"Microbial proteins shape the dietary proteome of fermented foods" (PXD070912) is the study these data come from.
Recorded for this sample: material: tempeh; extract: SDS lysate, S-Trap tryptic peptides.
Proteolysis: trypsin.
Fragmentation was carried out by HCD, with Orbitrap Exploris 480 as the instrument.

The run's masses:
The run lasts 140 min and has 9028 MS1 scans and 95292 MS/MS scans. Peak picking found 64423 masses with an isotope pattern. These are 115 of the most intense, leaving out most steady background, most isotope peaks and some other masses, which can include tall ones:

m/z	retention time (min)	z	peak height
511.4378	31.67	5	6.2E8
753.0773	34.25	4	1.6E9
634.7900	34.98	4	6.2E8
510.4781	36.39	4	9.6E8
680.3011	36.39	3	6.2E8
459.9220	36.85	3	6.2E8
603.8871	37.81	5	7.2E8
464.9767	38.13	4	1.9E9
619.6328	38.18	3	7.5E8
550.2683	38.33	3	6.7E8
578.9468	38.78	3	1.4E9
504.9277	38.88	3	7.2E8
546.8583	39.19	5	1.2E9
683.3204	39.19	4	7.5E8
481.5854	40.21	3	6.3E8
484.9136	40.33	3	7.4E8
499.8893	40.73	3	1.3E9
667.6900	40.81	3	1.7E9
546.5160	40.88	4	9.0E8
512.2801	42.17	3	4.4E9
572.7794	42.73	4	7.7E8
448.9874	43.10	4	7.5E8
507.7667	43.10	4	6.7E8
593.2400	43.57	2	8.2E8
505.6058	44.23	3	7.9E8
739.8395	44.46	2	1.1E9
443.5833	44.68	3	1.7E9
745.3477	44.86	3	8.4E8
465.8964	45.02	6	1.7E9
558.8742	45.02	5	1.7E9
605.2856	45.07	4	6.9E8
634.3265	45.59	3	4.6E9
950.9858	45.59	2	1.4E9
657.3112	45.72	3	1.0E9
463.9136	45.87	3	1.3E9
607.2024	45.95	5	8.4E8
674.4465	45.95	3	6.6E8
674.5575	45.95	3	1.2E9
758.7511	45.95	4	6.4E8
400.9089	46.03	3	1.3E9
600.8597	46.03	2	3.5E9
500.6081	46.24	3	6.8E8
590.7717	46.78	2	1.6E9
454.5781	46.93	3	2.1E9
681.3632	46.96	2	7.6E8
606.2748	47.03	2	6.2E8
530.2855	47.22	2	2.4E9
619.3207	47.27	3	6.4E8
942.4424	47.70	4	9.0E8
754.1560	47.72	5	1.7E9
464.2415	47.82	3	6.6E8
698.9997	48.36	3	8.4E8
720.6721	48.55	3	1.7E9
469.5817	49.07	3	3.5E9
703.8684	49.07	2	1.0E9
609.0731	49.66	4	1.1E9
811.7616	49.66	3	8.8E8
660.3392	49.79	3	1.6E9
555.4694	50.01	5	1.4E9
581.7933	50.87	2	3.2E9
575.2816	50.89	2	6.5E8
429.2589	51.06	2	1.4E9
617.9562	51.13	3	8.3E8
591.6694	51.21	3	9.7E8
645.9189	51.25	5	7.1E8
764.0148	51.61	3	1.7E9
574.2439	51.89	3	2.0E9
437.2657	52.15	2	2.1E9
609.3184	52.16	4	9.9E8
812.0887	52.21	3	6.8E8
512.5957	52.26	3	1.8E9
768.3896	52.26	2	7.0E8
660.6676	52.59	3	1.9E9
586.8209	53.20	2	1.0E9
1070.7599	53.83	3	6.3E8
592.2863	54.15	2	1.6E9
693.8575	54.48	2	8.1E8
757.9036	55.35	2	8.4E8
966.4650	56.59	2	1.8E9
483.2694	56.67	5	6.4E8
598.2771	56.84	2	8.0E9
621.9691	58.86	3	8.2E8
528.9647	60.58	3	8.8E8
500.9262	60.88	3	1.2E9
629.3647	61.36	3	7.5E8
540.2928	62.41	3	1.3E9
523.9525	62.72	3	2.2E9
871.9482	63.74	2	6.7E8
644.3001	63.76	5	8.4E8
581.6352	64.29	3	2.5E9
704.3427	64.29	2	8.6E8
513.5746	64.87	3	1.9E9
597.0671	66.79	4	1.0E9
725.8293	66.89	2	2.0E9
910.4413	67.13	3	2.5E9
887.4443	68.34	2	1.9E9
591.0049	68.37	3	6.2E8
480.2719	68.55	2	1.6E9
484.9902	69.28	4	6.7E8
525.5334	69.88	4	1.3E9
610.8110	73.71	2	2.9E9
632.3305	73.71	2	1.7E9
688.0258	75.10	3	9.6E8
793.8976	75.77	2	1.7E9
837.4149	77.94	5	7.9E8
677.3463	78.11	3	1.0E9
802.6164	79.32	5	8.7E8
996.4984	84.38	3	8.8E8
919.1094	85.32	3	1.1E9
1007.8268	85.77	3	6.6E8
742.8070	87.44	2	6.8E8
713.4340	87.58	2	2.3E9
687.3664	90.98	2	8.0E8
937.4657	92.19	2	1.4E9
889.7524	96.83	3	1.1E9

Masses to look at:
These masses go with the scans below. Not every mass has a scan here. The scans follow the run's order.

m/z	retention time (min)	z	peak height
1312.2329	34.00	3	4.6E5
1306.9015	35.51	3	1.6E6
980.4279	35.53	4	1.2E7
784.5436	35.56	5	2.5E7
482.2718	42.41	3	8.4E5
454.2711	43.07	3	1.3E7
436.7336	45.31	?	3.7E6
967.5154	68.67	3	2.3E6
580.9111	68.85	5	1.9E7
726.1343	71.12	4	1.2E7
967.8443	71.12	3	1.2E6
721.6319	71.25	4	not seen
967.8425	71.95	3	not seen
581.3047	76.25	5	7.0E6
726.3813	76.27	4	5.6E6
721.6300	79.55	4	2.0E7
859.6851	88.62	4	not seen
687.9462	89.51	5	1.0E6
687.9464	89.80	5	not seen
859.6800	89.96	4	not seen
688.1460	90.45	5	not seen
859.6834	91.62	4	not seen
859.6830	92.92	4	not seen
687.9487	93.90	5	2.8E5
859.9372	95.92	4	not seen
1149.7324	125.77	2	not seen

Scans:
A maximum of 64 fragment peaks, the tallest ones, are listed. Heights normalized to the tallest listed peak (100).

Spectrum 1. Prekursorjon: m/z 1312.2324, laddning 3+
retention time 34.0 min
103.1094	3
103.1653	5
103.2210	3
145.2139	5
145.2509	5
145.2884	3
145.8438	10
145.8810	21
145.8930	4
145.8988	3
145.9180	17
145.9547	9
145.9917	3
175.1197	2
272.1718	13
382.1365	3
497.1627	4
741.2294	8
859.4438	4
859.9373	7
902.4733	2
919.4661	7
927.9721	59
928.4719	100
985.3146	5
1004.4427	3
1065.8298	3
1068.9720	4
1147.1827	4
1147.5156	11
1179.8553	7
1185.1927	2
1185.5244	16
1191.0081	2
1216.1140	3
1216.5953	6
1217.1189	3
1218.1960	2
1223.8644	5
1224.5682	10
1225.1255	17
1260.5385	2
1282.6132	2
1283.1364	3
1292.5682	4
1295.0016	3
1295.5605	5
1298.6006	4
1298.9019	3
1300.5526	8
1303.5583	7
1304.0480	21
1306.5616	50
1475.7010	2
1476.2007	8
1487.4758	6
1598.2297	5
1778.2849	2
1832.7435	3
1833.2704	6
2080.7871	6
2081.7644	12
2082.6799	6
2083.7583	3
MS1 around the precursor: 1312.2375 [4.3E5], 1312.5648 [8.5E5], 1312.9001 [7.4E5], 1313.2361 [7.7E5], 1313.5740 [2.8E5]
Best hit: HEDDEDEDEEEDQPRPDHP(ox)PQRPSRPEQQEPR [10%] / HEDDEDEDEEEDQPRPDHPP(ox)QRPSRPEQQEPR [10%] / HEDDEDEDEEEDQPRPDHPPQRPSRP(ox)EQQEPR [10%] / HEDDEDEDEEEDQPRPDHPPQRP(ox)SRPEQQEPR [10%] / anything else [60%]
Explained peaks for the leading candidate:
mz,ion
175.1197,y1+
272.1718,y2+
382.1365,b3+
497.1627,b4+
741.2294,b6+
859.4438,y14++
919.4661,y15-NH3++
927.9721,y15++
928.4719,y15++ iso1
985.3146,b8+
1185.1927,y29+++
1216.1140,y20-NH3++
1306.5616,precursor-NH3+++
1475.7010,y24++
1487.4758,b12+
2080.7871,b17+

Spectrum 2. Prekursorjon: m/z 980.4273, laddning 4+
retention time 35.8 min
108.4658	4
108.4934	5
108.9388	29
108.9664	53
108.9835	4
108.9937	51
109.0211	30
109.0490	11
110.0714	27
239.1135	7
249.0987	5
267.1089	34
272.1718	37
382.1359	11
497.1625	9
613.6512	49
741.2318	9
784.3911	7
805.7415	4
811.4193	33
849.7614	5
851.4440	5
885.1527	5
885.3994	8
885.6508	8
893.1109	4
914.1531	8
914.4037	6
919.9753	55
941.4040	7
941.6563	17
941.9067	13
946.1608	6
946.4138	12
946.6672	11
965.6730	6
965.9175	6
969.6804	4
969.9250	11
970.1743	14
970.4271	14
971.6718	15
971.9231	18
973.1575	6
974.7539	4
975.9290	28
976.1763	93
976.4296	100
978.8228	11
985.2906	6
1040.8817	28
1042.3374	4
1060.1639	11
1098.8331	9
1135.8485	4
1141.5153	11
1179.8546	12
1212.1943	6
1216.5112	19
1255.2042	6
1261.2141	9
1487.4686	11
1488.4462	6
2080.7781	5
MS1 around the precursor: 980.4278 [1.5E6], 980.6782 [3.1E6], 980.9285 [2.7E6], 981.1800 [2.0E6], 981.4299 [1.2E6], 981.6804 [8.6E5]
Best hit: HEDDEDEDEEEDQPRPDHPPQRPSRPEQQEPR [90%]
Explained peaks:
mz,ion
110.0714,immonium H
239.1135,a2+
249.0987,b2-H2O+
267.1089,b2+
272.1718,y2+
382.1359,b3+
497.1625,b4+
613.6512,y15+++
741.2318,b6+
811.4193,y20+++
849.7614,y21+++
851.4440,y14++
919.9753,y15++
946.1608,y31++++
946.4138,y31++++ iso1
946.6672,y31++++ iso2
975.9290,precursor-H2O++++
976.1763,precursor-NH3++++
976.4296,precursor-NH3++++ iso1
1040.8817,b17++
1060.1639,y26+++
1141.5153,y28+++
1179.8546,y29+++
1216.5112,b30+++
1261.2141,y31+++
1487.4686,b12+

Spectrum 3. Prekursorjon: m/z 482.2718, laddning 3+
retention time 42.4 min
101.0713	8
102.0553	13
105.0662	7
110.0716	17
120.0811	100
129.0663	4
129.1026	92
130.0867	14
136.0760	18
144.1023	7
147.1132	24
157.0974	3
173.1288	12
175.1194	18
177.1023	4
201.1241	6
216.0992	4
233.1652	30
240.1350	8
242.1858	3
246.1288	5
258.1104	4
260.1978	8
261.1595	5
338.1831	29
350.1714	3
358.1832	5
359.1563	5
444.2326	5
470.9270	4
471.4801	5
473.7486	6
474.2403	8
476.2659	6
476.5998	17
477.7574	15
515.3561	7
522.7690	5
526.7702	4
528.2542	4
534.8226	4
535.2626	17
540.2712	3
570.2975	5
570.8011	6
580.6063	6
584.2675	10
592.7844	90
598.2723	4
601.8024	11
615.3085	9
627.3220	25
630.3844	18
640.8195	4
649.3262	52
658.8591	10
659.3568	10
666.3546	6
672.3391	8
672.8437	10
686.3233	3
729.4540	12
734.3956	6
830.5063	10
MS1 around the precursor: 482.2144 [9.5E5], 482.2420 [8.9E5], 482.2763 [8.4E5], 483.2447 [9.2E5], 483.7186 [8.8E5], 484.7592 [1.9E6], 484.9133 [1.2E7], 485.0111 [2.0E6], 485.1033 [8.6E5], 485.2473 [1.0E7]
Best hit: KDDQKTVDAALLK [99%]
Explained peaks:
mz,ion
101.0713,immonium Q
129.1026,y1-H2O+
130.0867,y1-NH3+
147.1132,y1+
242.1858,y2-H2O+
260.1978,y2+
350.1714,b6-NH3++
359.1563,b3+
476.2659,precursor-H2O+++
476.5998,precursor-NH3+++
515.3561,y5+
528.2542,b10-NH3++
534.8226,y10-H2O++
615.3085,b5+
630.3844,y6+
658.8591,y12++
659.3568,y12++ iso1
729.4540,y7+
830.5063,y8+

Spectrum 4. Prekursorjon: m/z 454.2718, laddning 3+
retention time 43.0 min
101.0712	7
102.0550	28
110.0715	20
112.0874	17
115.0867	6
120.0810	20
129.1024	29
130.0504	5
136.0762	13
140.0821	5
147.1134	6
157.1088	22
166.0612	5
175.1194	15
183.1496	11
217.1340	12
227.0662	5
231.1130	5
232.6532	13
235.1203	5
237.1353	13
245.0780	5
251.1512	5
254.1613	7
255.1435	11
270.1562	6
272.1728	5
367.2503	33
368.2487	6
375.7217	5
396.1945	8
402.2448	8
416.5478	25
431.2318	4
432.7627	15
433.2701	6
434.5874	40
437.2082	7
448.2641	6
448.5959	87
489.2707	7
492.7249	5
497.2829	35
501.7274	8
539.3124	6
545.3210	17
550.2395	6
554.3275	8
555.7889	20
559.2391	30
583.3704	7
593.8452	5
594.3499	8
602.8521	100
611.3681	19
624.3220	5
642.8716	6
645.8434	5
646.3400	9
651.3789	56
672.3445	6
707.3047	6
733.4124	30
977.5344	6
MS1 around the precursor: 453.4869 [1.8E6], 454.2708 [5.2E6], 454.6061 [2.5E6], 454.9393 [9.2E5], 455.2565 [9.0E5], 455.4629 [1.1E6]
Best hit: RPIPFPRPQPR [99%]
Explained peaks:
mz,ion
101.0712,immonium Q
112.0874,immonium R-NH3
120.0810,immonium F
157.1088,y1-H2O+
175.1194,y1+
232.6532,b4++
237.1353,b2-NH3+
254.1613,b2+
255.1435,y2-NH3+
272.1728,y2+
367.2503,b3+
375.7217,y6++
432.7627,b7++
448.2641,precursor-H2O+++
448.5959,precursor-NH3+++
489.2707,y8-NH3++
497.2829,y4+
545.3210,b9++
554.3275,y9++
583.3704,a5+
593.8452,b10++
602.8521,y10++
611.3681,b5+
733.4124,y6-NH3+
977.5344,y8-NH3+

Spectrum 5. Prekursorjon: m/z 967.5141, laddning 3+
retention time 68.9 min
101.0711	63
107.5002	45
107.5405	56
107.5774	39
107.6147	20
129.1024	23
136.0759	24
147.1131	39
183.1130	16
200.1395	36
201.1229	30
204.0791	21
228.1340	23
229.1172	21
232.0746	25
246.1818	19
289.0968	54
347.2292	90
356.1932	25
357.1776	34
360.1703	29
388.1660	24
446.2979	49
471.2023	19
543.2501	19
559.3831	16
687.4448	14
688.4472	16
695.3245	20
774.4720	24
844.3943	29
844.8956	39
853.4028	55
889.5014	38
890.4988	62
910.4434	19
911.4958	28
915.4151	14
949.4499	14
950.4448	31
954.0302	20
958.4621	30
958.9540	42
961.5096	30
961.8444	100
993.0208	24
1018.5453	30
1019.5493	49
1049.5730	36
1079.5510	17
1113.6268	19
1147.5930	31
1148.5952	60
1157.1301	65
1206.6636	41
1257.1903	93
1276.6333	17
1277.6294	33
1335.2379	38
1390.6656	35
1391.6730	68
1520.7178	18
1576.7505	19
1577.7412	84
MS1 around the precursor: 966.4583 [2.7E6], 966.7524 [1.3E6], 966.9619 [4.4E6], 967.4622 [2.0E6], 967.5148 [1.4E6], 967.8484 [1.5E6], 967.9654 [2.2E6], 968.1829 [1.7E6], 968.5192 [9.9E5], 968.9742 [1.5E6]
Best hit: C(cam)AGVTVSKLTLNRNGLHLPSYSPYPR [90%]
Explained peaks:
mz,ion
136.0759,immonium Y
204.0791,a2+
232.0746,b2+
289.0968,b3+
360.1703,a4+
388.1660,b4+
471.2023,b5-H2O+
911.4958,b17++
949.4499,y8-NH3+
961.5096,precursor-H2O+++
961.8444,precursor-NH3+++
993.0208,y17++
1049.5730,y18++
1079.5510,y9+
1113.6268,y19++
1157.1301,y20++
1206.6636,y21++
1257.1903,y22++
1335.2379,y24++
Looks chimeric with: NLQGENEEEDSGAIVTVK, charge 2, m/z 966.46; its peaks: y1+ 147.1131, b2+ 228.1340, y2+ 246.1818, y3+ 347.2292, b3+ 356.1932, y4+ 446.2979, y5+ 559.3831, y7+ 687.4448, y8+ 774.4720, y9+ 889.5014, y10+ 1018.5453, y11+ 1147.5930, y12+ 1276.6333, y13+ 1390.6656

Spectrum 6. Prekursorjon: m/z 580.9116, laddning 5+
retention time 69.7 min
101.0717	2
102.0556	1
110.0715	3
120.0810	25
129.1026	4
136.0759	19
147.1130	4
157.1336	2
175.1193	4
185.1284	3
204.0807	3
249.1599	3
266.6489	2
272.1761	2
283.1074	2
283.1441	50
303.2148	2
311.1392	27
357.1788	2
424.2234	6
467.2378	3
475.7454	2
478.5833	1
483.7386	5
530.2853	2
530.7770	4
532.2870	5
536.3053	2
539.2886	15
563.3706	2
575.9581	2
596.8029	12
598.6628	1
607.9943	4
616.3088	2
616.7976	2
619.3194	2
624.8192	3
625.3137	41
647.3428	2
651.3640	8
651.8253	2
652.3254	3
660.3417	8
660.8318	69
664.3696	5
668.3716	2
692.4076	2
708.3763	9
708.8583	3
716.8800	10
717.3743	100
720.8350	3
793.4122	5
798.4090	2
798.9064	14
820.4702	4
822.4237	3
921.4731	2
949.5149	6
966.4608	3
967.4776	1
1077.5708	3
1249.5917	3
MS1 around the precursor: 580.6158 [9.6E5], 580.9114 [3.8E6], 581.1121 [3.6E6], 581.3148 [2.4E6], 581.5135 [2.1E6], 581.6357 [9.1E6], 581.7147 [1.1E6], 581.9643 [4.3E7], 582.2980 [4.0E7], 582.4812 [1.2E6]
Best hit: C(cam)AGVTVSKLTLNRNGLHLPSYSPYPR [60%] / anything else [40%]
Explained peaks:
mz,ion
110.0715,immonium H
136.0759,immonium Y
175.1193,y1+
204.0807,a2+
266.6489,y4++
272.1761,y2+
483.7386,y8++
532.2870,y4+
607.9943,b17+++
619.3194,y5+
966.4608,y8+
Looks chimeric with: RFYLAGNQEQEFLK, charge 3, m/z 581.63; its peaks: y1+ 147.1130, b3+ 467.2378, y4+ 536.3053, b5+ 651.3640, y5+ 664.3696, y6+ 793.4122, b7+ 822.4237, y7+ 921.4731

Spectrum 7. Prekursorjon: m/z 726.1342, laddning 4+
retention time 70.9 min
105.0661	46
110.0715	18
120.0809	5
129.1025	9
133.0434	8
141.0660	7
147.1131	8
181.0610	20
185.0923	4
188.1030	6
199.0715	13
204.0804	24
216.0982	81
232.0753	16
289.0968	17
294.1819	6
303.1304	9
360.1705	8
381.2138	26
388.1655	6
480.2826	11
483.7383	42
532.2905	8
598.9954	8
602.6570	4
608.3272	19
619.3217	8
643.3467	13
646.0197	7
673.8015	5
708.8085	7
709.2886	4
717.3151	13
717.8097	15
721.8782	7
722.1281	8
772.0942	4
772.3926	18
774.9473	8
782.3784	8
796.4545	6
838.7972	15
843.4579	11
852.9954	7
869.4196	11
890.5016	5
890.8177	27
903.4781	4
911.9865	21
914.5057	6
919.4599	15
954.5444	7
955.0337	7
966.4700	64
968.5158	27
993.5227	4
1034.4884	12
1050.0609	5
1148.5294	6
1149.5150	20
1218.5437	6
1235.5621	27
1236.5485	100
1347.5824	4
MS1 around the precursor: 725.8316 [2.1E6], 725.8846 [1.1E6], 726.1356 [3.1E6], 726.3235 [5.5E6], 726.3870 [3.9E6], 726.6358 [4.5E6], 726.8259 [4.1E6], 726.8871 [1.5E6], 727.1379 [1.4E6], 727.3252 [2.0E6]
Against scan 5, the neutral mass is about 0.99 Da heavier. The peaks in common include scan 5's b2+, b3+ and b4+. Shifted by that mass, divided by the ion's charge: that scan's b17++ to 911.9865, y17++ to 993.5227, y18++ to 1050.0609.
Best hit: C(cam)AGVTVSKLTLNRN(deam)GLHLPSYSPYPR [80%] / C(cam)AGVTVSKLTLN(deam)RNGLHLPSYSPYPR [15%]
Explained peaks for the leading candidate:
mz,ion
110.0715,immonium H
133.0434,a1+
204.0804,a2+
232.0753,b2+
289.0968,b3+
360.1705,a4+
388.1655,b4+
483.7383,y8++
532.2905,y4+
608.3272,b17+++
619.3217,y5+
646.0197,b18+++
721.8782,precursor-NH3++++
722.1281,precursor-NH3++++ iso1
772.0942,y20+++
782.3784,y6+
838.7972,y22+++
843.4579,b16++
869.4196,y7+
890.8177,y24+++
903.4781,b17-NH3++
911.9865,b17++
914.5057,y25+++
966.4700,y8+
968.5158,b18++
993.5227,y17++
1050.0609,y18++

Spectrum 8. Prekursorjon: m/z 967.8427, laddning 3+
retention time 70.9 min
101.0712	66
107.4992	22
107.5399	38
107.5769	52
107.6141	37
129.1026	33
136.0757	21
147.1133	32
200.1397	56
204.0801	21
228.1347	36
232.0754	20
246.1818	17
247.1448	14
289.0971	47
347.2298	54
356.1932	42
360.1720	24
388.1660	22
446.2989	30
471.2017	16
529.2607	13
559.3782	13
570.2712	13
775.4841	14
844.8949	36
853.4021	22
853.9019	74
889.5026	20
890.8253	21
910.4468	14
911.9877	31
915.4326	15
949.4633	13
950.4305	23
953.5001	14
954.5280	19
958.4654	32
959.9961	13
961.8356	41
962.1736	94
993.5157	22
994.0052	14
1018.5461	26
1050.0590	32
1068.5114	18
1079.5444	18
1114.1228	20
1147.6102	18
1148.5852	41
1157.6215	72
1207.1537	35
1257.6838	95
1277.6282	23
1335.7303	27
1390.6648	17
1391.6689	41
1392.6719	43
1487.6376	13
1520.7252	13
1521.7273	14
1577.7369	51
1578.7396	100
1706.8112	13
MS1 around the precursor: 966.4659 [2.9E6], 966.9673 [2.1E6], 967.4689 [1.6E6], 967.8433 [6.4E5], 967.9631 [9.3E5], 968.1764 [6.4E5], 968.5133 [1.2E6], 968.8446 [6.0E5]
Against scan 5, this peptide measures about 0.99 Da heavier. The peaks in common include scan 5's b2+, b3+, b4+ and y9+. Moved by the same mass, divided by the ion's charge: that scan's b17++ to 911.9877, y17++ to 993.5157, y18++ to 1050.0590, y20++ to 1157.6215, y21++ to 1207.1537.
Best hit: C(cam)AGVTVSKLTLNRN(deam)GLHLPSYSPYPR [75%] / C(cam)AGVTVSKLTLN(deam)RNGLHLPSYSPYPR [10%] / anything else [15%]
Explained peaks for the leading candidate:
mz,ion
136.0757,immonium Y
204.0801,a2+
228.1347,int(AGV)
232.0754,b2+
289.0971,b3+
360.1720,a4+
388.1660,b4+
471.2017,b5-H2O+
570.2712,b6-H2O+
890.8253,y24+++
911.9877,b17++
961.8356,precursor-H2O+++
962.1736,precursor-NH3+++
993.5157,y17++
1050.0590,y18++
1079.5444,y9+
1157.6215,y20++
1207.1537,y21++
1257.6838,y22++
1335.7303,y24++

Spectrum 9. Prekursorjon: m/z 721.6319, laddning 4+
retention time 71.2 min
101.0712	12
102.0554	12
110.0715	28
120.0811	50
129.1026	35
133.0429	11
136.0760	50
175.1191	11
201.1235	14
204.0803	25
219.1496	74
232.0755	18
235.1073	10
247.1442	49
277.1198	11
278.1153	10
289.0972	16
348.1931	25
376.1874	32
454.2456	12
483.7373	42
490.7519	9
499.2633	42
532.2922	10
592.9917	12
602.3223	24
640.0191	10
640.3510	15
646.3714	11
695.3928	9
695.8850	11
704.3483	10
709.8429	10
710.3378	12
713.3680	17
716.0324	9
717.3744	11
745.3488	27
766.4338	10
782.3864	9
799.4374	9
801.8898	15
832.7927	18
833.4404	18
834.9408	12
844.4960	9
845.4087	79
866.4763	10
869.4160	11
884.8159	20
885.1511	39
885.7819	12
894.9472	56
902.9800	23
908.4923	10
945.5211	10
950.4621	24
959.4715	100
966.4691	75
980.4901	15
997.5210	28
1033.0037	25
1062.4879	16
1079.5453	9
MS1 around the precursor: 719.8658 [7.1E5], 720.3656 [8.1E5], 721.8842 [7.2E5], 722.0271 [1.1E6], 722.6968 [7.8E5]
Best hit: C(cam)AGVTVSKLTLN(-nh3)RNGLHLPSYSPYPR [15%] / C(cam)AGVTVSKLTLNRN(-nh3)GLHLPSYSPYPR [15%] / anything else [70%]
Explained peaks for the leading candidate:
mz,ion
110.0715,immonium H
133.0429,a1+
136.0760,immonium Y
175.1191,y1+
204.0803,a2+
232.0755,b2+
289.0972,b3+
483.7373,y8++
532.2922,y4+
602.3223,b17+++
640.0191,b18+++
640.3510,b18+++ iso1
717.3744,precursor-NH3++++
782.3864,y6+
832.7927,y22+++
869.4160,y7+
884.8159,y24+++
885.1511,y24+++ iso1
902.9800,b17++
908.4923,y25+++
966.4691,y8+
1079.5453,y9+

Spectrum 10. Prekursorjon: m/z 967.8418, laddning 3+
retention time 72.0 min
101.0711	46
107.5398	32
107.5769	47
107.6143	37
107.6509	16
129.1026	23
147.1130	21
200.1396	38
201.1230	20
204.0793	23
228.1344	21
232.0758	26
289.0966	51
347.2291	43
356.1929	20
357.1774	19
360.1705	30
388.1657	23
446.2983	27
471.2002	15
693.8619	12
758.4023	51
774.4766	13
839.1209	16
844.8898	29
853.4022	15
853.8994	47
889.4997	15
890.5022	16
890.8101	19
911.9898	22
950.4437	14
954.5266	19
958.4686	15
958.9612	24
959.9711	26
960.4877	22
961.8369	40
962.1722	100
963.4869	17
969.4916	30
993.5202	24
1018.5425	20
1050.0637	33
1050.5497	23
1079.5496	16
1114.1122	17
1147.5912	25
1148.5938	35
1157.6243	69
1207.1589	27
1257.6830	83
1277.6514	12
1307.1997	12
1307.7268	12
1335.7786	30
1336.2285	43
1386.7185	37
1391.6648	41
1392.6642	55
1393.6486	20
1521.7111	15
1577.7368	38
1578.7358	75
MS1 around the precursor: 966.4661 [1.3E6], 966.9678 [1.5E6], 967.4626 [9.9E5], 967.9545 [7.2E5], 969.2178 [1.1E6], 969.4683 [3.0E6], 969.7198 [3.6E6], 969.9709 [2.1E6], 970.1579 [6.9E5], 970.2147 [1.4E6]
Relative to scan 5, the neutral mass is about 0.98 Da heavier. Recurring here: that scan's b2+, b3+, b4+ and y9+. Moved by the same mass, divided by the ion's charge: scan 5's b17++ to 911.9898, y17++ to 993.5202, y18++ to 1050.0637, y19++ to 1114.1122, y20++ to 1157.6243.
Best hit: C(cam)AGVTVSKLTLNRN(deam)GLHLPSYSPYPR [85%] / anything else [15%]
Explained peaks:
mz,ion
204.0793,a2+
228.1344,int(AGV)
232.0758,b2+
289.0966,b3+
360.1705,a4+
388.1657,b4+
471.2002,b5-H2O+
693.8619,y12++
758.4023,b14++
911.9898,b17++
961.8369,precursor-H2O+++
962.1722,precursor-NH3+++
993.5202,y17++
1050.0637,y18++
1079.5496,y9+
1114.1122,y19++
1157.6243,y20++
1207.1589,y21++
1257.6830,y22++
1307.1997,y23++
1386.7185,y12+

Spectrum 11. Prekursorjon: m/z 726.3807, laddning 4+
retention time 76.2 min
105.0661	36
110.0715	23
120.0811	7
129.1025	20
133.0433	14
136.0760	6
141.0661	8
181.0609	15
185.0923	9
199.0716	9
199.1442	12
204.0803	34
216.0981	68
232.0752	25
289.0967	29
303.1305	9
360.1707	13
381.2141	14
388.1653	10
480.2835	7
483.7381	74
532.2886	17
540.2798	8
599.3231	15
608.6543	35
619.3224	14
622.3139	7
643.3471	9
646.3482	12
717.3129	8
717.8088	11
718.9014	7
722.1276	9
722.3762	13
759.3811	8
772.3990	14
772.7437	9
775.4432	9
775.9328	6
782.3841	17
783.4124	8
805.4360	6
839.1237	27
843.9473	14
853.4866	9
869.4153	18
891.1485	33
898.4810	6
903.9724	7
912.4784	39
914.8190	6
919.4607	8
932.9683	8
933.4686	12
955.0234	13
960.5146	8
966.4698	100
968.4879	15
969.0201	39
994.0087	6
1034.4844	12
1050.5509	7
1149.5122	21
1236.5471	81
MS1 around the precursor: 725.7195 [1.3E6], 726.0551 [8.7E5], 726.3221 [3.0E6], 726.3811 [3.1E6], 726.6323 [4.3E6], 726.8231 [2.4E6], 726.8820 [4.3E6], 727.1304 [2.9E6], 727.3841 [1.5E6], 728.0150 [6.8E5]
Compared with scan 10, this peptide measures about 0.99 Da heavier. The peaks in common include that scan's b2+, b3+ and b4+. Shifted by that mass, divided by the ion's charge: that scan's b17++ to 912.4784, y17++ to 994.0087, y18++ to 1050.5509.
Best hit: C(cam)AGVTVSKLTLN(deam)RN(deam)GLHLPSYSPYPR [90%]
Explained peaks:
mz,ion
110.0715,immonium H
133.0433,a1+
136.0760,immonium Y
185.0923,int(PS)
204.0803,a2+
232.0752,b2+
289.0967,b3+
360.1707,a4+
388.1653,b4+
483.7381,y8++
532.2886,y4+
540.2798,y9++
608.6543,b17+++
619.3224,y5+
646.3482,b18+++
722.1276,precursor-NH3++++
722.3762,precursor-NH3++++ iso1
782.3841,y6+
805.4360,y21+++
839.1237,y22+++
843.9473,b16++
869.4153,y7+
891.1485,y24+++
898.4810,b9-H2O+
912.4784,b17++
914.8190,y25+++
960.5146,b18-NH3++
966.4698,y8+
969.0201,b18++
994.0087,y17++
1050.5509,y18++

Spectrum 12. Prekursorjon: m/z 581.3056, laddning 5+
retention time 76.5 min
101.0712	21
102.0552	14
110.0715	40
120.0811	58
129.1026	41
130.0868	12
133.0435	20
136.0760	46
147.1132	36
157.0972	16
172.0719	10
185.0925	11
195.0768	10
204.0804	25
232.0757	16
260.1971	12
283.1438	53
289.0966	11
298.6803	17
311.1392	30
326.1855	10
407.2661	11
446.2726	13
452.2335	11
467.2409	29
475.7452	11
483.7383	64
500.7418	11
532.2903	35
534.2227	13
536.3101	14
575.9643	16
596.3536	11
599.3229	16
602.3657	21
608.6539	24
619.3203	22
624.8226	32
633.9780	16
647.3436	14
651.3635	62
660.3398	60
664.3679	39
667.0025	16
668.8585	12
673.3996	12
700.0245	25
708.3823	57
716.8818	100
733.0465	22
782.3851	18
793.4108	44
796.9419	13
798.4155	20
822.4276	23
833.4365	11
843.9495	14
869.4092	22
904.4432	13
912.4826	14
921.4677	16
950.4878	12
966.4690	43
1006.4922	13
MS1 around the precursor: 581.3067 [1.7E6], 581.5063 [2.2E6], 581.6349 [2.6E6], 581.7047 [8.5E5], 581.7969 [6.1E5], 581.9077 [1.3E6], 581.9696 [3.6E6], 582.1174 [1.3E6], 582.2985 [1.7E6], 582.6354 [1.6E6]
The same neutral mass as scan 11, at another charge and at about the same time. The peaks in common include that scan's b17++, b17+++, y4+, y5+, y6+, y7+, y8+ and y8++.
Best hit: C(cam)AGVTVSKLTLN(deam)RN(deam)GLHLPSYSPYPR [75%] / anything else [25%]
Explained peaks:
mz,ion
110.0715,immonium H
133.0435,a1+
136.0760,immonium Y
204.0804,a2+
232.0757,b2+
289.0966,b3+
483.7383,y8++
532.2903,y4+
608.6539,b17+++
619.3203,y5+
782.3851,y6+
843.9495,b16++
869.4092,y7+
912.4826,b17++
966.4690,y8+

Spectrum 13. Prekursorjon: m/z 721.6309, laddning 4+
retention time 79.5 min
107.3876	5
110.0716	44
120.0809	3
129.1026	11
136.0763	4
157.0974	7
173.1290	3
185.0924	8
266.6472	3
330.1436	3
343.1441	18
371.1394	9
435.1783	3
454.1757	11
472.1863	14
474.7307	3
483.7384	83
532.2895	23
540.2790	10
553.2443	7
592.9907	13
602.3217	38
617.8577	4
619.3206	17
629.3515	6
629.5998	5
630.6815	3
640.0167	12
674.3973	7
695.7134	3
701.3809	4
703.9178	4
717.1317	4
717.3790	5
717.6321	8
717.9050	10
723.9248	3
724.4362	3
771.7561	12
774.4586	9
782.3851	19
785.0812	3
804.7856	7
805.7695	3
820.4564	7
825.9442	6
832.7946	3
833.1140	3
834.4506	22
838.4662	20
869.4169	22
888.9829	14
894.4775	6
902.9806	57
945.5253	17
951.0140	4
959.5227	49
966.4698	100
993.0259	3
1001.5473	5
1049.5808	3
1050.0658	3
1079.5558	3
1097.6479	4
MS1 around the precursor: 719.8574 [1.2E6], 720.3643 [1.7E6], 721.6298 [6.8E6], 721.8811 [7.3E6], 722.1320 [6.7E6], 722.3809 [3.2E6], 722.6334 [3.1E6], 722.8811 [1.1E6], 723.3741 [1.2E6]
Best hit: C(pyrocam)AGVTVSKLTLNRNGLHLPSYSPYPR [35%] / anything else [65%]
Explained peaks:
mz,ion
110.0716,immonium H
129.1026,int(GV-CO)
136.0763,immonium Y
157.0974,int(GV)
185.0924,int(PS)
266.6472,y4++
343.1441,a4+
371.1394,b4+
454.1757,b5-H2O+
472.1863,b5+
474.7307,y8-H2O++
483.7384,y8++
532.2895,y4+
540.2790,y9++
553.2443,b6-H2O+
602.3217,b17+++
619.3206,y5+
640.0167,b18+++
701.3809,b20+++
717.1317,precursor-H2O++++
717.3790,precursor-NH3++++
717.6321,precursor-NH3++++ iso1
771.7561,y20+++
782.3851,y6+
804.7856,y21+++
825.9442,b16-NH3++
834.4506,b16++
838.4662,y22+++
869.4169,y7+
902.9806,b17++
951.0140,b18-NH3++
959.5227,b18++
966.4698,y8+
993.0259,y17++
1079.5558,y9+

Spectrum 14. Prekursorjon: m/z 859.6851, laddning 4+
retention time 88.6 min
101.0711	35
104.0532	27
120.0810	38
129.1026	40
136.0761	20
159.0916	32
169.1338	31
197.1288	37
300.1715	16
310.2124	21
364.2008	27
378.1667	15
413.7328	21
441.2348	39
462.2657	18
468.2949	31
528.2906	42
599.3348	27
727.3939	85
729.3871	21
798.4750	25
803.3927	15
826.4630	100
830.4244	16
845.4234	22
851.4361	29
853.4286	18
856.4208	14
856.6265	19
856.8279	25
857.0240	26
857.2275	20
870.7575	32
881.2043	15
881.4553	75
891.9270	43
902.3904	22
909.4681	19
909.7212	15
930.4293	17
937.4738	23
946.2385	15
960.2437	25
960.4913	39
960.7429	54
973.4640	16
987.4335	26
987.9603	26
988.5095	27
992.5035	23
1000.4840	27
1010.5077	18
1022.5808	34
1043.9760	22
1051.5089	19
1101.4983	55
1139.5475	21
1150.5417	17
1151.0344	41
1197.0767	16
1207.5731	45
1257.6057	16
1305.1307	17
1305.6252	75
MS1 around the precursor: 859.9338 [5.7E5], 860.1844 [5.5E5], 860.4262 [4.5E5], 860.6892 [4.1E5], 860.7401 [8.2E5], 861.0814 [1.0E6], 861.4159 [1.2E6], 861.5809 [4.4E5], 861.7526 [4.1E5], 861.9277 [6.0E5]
Best hit: RTPLMQVPVLVDLN(deam)GNHLWVNC(cam)EQHYSSK [40%] / RTPLMQVPVLVDLNGN(deam)HLWVNC(cam)EQHYSSK [15%] / RTPLMQVPVLVDLNGNHLWVN(deam)C(cam)EQHYSSK [10%] / anything else [35%]
Explained peaks for the leading candidate:
mz,ion
101.0711,immonium Q
104.0532,immonium M
129.1026,y1-H2O+
136.0761,immonium Y
159.0916,immonium W
300.1715,b5++
310.2124,int(PVL)
364.2008,b6++
413.7328,b7++
462.2657,b8++
468.2949,b4+
599.3348,b5+
727.3939,b6+
826.4630,b7+
853.4286,b22+++
870.7575,y22+++
987.4335,y16++
1022.5808,b9+
1043.9760,y17++
1101.4983,y18++
1151.0344,y19++
1207.5731,y20++
1305.6252,y22++

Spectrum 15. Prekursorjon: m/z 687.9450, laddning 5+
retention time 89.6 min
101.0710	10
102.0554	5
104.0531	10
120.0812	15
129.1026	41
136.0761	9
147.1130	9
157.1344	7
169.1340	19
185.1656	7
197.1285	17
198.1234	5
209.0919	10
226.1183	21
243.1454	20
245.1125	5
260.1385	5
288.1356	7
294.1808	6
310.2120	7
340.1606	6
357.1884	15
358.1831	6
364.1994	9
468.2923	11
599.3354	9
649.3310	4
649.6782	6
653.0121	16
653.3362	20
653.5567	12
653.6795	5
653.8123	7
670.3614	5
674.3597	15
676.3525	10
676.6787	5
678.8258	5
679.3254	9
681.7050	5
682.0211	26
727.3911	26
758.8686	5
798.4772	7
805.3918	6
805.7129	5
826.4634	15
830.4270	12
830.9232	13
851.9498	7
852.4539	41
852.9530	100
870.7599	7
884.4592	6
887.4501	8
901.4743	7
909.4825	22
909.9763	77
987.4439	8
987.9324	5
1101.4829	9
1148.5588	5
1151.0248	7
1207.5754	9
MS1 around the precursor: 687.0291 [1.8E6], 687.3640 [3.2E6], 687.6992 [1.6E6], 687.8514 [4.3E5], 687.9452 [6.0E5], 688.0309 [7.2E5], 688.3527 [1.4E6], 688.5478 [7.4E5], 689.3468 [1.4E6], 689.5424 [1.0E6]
Best hit: RTPLMQVPVLVDLN(deam)GNHLWVNC(cam)EQHYSSK [60%] / RTPLMQVPVLVDLNGN(deam)HLWVNC(cam)EQHYSSK [10%] / RTPLMQVPVLVDLNGNHLWVN(deam)C(cam)EQHYSSK [10%] / anything else [20%]
Explained peaks for the leading candidate:
mz,ion
101.0710,immonium Q
102.0554,immonium E
104.0531,immonium M
129.1026,y1-H2O+
136.0761,immonium Y
147.1130,y1+
364.1994,b6++
468.2923,b4+
599.3354,b5+
727.3911,b6+
805.3918,y20+++
826.4634,b7+
870.7599,y22+++
987.4439,y16++
1101.4829,y18++
1151.0248,y19++
1207.5754,y20++

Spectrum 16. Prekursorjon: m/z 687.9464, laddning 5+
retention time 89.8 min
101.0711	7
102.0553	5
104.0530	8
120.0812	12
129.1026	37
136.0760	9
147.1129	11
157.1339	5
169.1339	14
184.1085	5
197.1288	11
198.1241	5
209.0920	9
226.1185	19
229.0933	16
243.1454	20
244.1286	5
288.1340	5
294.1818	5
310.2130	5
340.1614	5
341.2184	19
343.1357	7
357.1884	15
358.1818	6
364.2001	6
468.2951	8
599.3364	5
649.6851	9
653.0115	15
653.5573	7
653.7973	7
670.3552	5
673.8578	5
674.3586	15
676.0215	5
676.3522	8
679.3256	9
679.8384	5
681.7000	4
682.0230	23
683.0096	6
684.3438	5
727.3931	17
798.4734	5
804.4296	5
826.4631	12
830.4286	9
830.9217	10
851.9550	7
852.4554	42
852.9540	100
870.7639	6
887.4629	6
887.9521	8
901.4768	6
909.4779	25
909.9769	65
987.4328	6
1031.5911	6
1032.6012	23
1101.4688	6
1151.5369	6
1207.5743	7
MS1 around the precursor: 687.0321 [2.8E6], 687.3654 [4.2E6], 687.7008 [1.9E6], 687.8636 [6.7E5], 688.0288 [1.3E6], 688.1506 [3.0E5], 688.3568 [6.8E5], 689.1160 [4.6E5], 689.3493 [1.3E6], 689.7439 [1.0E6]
Best hit: RTPLMQVPVLVDLN(deam)GNHLWVNC(cam)EQHYSSK [50%] / RTPLMQVPVLVDLNGN(deam)HLWVNC(cam)EQHYSSK [10%] / RTPLMQVPVLVDLNGNHLWVN(deam)C(cam)EQHYSSK [5%] / anything else [35%]
Explained peaks for the leading candidate:
mz,ion
101.0711,immonium Q
102.0553,immonium E
104.0530,immonium M
129.1026,y1-H2O+
136.0760,immonium Y
147.1129,y1+
364.2001,b6++
468.2951,b4+
599.3364,b5+
684.3438,precursor-H2O^5
727.3931,b6+
826.4631,b7+
870.7639,y22+++
987.4328,y16++
1207.5743,y20++

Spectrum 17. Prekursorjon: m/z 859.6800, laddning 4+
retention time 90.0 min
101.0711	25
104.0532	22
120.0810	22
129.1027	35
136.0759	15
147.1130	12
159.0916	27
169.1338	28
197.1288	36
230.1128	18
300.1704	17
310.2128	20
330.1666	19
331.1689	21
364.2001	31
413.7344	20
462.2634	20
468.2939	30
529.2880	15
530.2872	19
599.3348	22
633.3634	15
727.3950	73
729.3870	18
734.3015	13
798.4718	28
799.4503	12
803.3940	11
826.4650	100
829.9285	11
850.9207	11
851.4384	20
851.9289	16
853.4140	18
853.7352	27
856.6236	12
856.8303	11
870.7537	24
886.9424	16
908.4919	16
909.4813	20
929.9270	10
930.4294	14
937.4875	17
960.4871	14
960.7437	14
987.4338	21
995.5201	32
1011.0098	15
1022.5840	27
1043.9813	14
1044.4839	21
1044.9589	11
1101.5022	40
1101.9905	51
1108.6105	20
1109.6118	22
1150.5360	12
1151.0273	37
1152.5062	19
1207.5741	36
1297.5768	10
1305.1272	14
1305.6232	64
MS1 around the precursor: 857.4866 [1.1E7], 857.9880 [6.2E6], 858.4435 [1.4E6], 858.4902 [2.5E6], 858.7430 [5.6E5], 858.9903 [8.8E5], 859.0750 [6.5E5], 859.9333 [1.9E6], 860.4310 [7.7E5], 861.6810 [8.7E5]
Best hit: RTPLMQVPVLVDLN(deam)GNHLWVNC(cam)EQHYSSK [85%] / anything else [15%]
Explained peaks:
mz,ion
101.0711,immonium Q
104.0532,immonium M
129.1027,y1-H2O+
136.0759,immonium Y
147.1130,y1+
159.0916,immonium W
169.1338,int(VP-CO)
197.1288,int(VP)
300.1704,b5++
310.2128,int(PVL)
364.2001,b6++
413.7344,b7++
462.2634,b8++
468.2939,b4+
599.3348,b5+
727.3950,b6+
798.4718,a7+
826.4650,b7+
870.7537,y22+++
929.9270,y15++
930.4294,y15++ iso1
987.4338,y16++
1022.5840,b9+
1043.9813,y17++
1044.4839,y17++ iso1
1101.5022,y18++
1151.0273,y19++
1207.5741,y20++
1305.6232,y22++

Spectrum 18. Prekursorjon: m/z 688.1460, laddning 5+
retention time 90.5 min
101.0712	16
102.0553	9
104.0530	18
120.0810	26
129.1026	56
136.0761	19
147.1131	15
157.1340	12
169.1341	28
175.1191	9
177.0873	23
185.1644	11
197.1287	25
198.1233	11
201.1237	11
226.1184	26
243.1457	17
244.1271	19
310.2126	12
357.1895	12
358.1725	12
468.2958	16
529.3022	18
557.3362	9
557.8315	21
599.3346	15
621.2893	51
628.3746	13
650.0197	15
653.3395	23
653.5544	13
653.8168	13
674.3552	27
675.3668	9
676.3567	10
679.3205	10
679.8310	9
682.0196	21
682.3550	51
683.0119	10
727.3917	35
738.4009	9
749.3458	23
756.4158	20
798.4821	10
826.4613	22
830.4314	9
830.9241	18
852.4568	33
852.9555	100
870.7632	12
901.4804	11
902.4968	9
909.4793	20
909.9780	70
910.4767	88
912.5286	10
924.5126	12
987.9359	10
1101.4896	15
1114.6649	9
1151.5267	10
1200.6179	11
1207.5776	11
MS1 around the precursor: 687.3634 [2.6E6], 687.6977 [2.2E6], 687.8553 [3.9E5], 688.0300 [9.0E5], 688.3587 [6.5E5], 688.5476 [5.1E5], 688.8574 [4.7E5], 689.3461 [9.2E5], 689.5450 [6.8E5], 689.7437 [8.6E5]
Best hit: unknown

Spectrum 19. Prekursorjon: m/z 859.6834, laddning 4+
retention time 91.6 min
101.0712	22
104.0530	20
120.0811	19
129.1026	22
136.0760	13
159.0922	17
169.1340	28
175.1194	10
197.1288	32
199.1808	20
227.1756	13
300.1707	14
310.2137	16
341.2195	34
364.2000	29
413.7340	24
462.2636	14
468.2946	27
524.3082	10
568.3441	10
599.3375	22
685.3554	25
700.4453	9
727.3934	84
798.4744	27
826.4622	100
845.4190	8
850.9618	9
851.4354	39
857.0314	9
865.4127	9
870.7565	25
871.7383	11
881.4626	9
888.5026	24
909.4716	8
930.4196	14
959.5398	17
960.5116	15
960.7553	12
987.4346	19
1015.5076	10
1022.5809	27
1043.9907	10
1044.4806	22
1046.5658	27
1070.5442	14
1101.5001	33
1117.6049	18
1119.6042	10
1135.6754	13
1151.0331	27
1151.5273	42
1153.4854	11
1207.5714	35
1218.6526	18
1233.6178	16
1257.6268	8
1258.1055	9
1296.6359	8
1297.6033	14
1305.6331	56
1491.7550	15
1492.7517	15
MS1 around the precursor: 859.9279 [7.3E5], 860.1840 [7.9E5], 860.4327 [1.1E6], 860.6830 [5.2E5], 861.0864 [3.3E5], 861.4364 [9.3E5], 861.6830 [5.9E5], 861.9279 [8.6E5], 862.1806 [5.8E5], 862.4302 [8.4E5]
Best hit: RTPLMQVPVLVDLNGNHLWVN(deam)C(cam)EQHYSSK [40%] / RTPLMQVPVLVDLNGNHLWVNC(cam)EQ(deam)HYSSK [20%] / RTPLMQVPVLVDLNGN(deam)HLWVNC(cam)EQHYSSK [10%] / RTPLMQVPVLVDLN(deam)GNHLWVNC(cam)EQHYSSK [5%] / anything else [25%]
Explained peaks for the leading candidate:
mz,ion
101.0712,immonium Q
104.0530,immonium M
129.1026,y1-H2O+
136.0760,immonium Y
159.0922,immonium W
169.1340,int(VP-CO)
197.1288,int(VP)
300.1707,b5++
310.2137,int(PVL)
364.2000,b6++
413.7340,b7++
462.2636,b8++
468.2946,b4+
524.3082,int(PVLVD)
568.3441,b10++
599.3375,b5+
727.3934,b6+
798.4744,a7+
826.4622,b7+
870.7565,y22+++
930.4196,y15++
987.4346,y16++
1022.5809,b9+
1043.9907,y17++
1101.5001,y18++
1135.6754,b10+
1151.0331,y19++
1151.5273,y19++ iso1
1153.4854,y9+
1207.5714,y20++
1296.6359,y22-H2O++
1305.6331,y22++

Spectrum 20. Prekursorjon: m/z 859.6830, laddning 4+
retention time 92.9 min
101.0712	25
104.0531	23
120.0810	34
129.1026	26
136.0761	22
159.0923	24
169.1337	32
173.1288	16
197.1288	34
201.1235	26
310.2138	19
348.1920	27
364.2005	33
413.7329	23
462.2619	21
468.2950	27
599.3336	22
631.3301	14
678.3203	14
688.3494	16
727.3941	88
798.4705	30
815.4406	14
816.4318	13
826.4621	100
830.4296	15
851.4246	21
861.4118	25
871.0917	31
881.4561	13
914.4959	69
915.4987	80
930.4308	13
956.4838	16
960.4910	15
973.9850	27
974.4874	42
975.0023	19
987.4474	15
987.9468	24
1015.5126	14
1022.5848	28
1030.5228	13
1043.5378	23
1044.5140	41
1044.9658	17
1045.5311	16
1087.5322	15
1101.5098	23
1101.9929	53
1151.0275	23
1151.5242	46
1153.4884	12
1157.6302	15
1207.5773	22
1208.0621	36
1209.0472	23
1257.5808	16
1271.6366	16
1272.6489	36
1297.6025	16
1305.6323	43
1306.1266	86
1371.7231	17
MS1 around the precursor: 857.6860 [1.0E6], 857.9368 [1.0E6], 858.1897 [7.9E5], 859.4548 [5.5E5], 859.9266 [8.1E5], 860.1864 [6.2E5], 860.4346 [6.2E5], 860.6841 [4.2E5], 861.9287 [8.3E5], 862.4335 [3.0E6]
The same precursor as scan 17, but 3 min later. Recurring here: scan 17's b6++, b7+, b7++, b8++, b9+, y19++, y20++ and y22++.
Best hit: RTPLMQVPVLVDLN(deam)GNHLWVNC(cam)EQHYSSK [60%] / RTPLMQVPVLVDLNGN(deam)HLWVNC(cam)EQHYSSK [10%] / RTPLMQVPVLVDLNGNHLWVN(deam)C(cam)EQHYSSK [5%] / anything else [25%]
Explained peaks for the leading candidate:
mz,ion
101.0712,immonium Q
104.0531,immonium M
129.1026,y1-H2O+
136.0761,immonium Y
159.0923,immonium W
310.2138,int(PVL)
364.2005,b6++
413.7329,b7++
462.2619,b8++
468.2950,b4+
599.3336,b5+
727.3941,b6+
798.4705,a7+
826.4621,b7+
1022.5848,b9+
1151.0275,y19++
1151.5242,y19++ iso1
1207.5773,y20++
1305.6323,y22++
1306.1266,y22++ iso1

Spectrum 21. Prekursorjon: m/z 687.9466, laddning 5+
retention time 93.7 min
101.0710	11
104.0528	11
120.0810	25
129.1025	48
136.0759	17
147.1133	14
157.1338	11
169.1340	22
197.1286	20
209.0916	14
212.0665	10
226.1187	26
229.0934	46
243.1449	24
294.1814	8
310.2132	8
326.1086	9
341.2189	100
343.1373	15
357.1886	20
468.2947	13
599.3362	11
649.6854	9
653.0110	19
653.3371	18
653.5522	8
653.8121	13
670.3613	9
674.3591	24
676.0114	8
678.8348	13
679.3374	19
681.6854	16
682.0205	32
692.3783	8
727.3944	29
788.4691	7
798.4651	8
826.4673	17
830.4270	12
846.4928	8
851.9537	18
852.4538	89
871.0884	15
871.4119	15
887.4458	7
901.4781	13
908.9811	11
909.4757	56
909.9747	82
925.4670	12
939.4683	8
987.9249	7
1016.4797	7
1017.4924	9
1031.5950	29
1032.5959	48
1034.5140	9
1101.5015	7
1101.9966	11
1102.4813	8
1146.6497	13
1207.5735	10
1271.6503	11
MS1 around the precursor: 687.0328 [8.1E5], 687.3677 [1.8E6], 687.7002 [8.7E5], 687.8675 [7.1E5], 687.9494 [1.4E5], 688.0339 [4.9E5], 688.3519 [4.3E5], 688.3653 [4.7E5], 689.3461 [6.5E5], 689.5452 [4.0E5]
Best hit: RTPLMQVPVLVDLN(deam)GNHLWVNC(cam)EQHYSSK [50%] / RTPLMQVPVLVDLNGN(deam)HLWVNC(cam)EQHYSSK [10%] / RTPLMQVPVLVDLNGNHLWVN(deam)C(cam)EQHYSSK [5%] / anything else [35%]
Explained peaks for the leading candidate:
mz,ion
101.0710,immonium Q
104.0528,immonium M
129.1025,y1-H2O+
136.0759,immonium Y
147.1133,y1+
468.2947,b4+
599.3362,b5+
727.3944,b6+
798.4651,a7+
826.4673,b7+
1101.5015,y18++
1101.9966,y18++ iso1
1207.5735,y20++

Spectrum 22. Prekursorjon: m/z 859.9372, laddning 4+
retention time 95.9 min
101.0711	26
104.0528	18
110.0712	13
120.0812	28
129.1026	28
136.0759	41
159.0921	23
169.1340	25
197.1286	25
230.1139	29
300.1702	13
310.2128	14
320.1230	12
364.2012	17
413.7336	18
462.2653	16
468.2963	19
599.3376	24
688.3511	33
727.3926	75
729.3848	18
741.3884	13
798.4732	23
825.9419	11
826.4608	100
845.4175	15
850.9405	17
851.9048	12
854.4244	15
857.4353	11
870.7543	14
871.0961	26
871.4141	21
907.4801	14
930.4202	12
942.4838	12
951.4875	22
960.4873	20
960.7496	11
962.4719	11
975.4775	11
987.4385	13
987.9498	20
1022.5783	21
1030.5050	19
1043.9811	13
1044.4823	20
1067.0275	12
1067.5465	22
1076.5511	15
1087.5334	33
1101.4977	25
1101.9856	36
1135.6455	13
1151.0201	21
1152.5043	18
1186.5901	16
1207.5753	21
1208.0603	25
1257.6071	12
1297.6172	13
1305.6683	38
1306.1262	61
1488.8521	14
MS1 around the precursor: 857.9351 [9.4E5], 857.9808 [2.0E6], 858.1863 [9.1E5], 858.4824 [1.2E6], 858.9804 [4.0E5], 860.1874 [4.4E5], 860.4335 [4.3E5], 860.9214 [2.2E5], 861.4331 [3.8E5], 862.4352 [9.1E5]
Best hit: RTPLMQVPVLVDLN(deam)GNHLWVNC(cam)EQHYSSK via the M+1 peak [40%] / RTPLMQVPVLVDLNGN(deam)HLWVNC(cam)EQHYSSK via the M+1 peak [20%] / RTPLMQVPVLVDLNGNHLWVN(deam)C(cam)EQHYSSK via the M+1 peak [15%] / RTPLMQVPVLVDLNGNHLWVNC(cam)EQ(deam)HYSSK via the M+1 peak [5%] / anything else [20%]
Explained peaks for the leading candidate:
mz,ion
101.0711,immonium Q
104.0528,immonium M
110.0712,immonium H
129.1026,y1-H2O+
136.0759,immonium Y
159.0921,immonium W
300.1702,b5++
310.2128,int(PVL)
364.2012,b6++
413.7336,b7++
462.2653,b8++
468.2963,b4+
599.3376,b5+
727.3926,b6+
798.4732,a7+
826.4608,b7+
870.7543,y22+++
871.0961,y22+++ iso1
987.4385,y16++
1022.5783,b9+
1043.9811,y17++
1044.4823,y17++ iso1
1101.4977,y18++
1135.6455,b10+
1151.0201,y19++
1207.5753,y20++

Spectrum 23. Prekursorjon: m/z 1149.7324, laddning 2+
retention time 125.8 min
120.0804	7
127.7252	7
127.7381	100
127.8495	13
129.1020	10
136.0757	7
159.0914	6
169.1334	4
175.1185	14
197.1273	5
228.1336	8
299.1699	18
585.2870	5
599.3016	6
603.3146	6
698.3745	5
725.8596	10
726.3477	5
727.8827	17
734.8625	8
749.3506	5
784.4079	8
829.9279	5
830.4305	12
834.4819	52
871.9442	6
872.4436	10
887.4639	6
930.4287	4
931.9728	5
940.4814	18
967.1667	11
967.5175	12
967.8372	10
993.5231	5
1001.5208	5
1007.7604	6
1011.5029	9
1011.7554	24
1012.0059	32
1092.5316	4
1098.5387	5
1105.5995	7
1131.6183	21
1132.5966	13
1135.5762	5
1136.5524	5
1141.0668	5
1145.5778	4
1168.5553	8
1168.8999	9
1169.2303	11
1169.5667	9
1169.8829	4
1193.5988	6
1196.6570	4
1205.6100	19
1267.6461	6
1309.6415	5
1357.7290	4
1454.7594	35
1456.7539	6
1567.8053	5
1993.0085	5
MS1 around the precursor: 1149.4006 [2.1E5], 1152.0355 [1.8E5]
Best hit: no peptide assigned

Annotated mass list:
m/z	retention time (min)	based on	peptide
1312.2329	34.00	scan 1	HEDDEDEDEEEDQPRPDHP(ox)PQRPSRPEQQEPR (only a guess)
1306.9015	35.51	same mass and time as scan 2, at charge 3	HEDDEDEDEEEDQPRPDHPPQRPSRPEQQEPR
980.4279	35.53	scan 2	HEDDEDEDEEEDQPRPDHPPQRPSRPEQQEPR
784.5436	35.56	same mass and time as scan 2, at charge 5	HEDDEDEDEEEDQPRPDHPPQRPSRPEQQEPR
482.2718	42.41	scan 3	KDDQKTVDAALLK
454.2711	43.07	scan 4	RPIPFPRPQPR
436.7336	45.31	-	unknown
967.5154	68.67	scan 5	C(cam)AGVTVSKLTLNRNGLHLPSYSPYPR
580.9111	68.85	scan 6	C(cam)AGVTVSKLTLNRNGLHLPSYSPYPR (uncertain)
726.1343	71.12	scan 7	C(cam)AGVTVSKLTLNRN(deam)GLHLPSYSPYPR (site uncertain)
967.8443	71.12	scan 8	C(cam)AGVTVSKLTLNRN(deam)GLHLPSYSPYPR (site uncertain)
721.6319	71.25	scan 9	C(cam)AGVTVSKLTLN(-nh3)RNGLHLPSYSPYPR (only a guess)
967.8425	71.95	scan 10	C(cam)AGVTVSKLTLNRN(deam)GLHLPSYSPYPR
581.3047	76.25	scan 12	C(cam)AGVTVSKLTLN(deam)RN(deam)GLHLPSYSPYPR (uncertain)
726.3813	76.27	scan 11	C(cam)AGVTVSKLTLN(deam)RN(deam)GLHLPSYSPYPR
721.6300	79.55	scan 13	C(pyrocam)AGVTVSKLTLNRNGLHLPSYSPYPR (only a guess)
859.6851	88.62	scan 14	RTPLMQVPVLVDLN(deam)GNHLWVNC(cam)EQHYSSK (only a guess)
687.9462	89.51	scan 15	RTPLMQVPVLVDLN(deam)GNHLWVNC(cam)EQHYSSK (site uncertain)
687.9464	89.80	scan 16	RTPLMQVPVLVDLN(deam)GNHLWVNC(cam)EQHYSSK (uncertain)
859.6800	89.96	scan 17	RTPLMQVPVLVDLN(deam)GNHLWVNC(cam)EQHYSSK
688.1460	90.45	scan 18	unknown
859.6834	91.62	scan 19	RTPLMQVPVLVDLNGNHLWVN(deam)C(cam)EQHYSSK (only a guess)
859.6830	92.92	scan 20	RTPLMQVPVLVDLN(deam)GNHLWVNC(cam)EQHYSSK (uncertain)
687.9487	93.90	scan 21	RTPLMQVPVLVDLN(deam)GNHLWVNC(cam)EQHYSSK (only a guess)
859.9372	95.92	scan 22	RTPLMQVPVLVDLN(deam)GNHLWVNC(cam)EQHYSSK via the M+1 peak (only a guess)
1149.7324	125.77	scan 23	unknown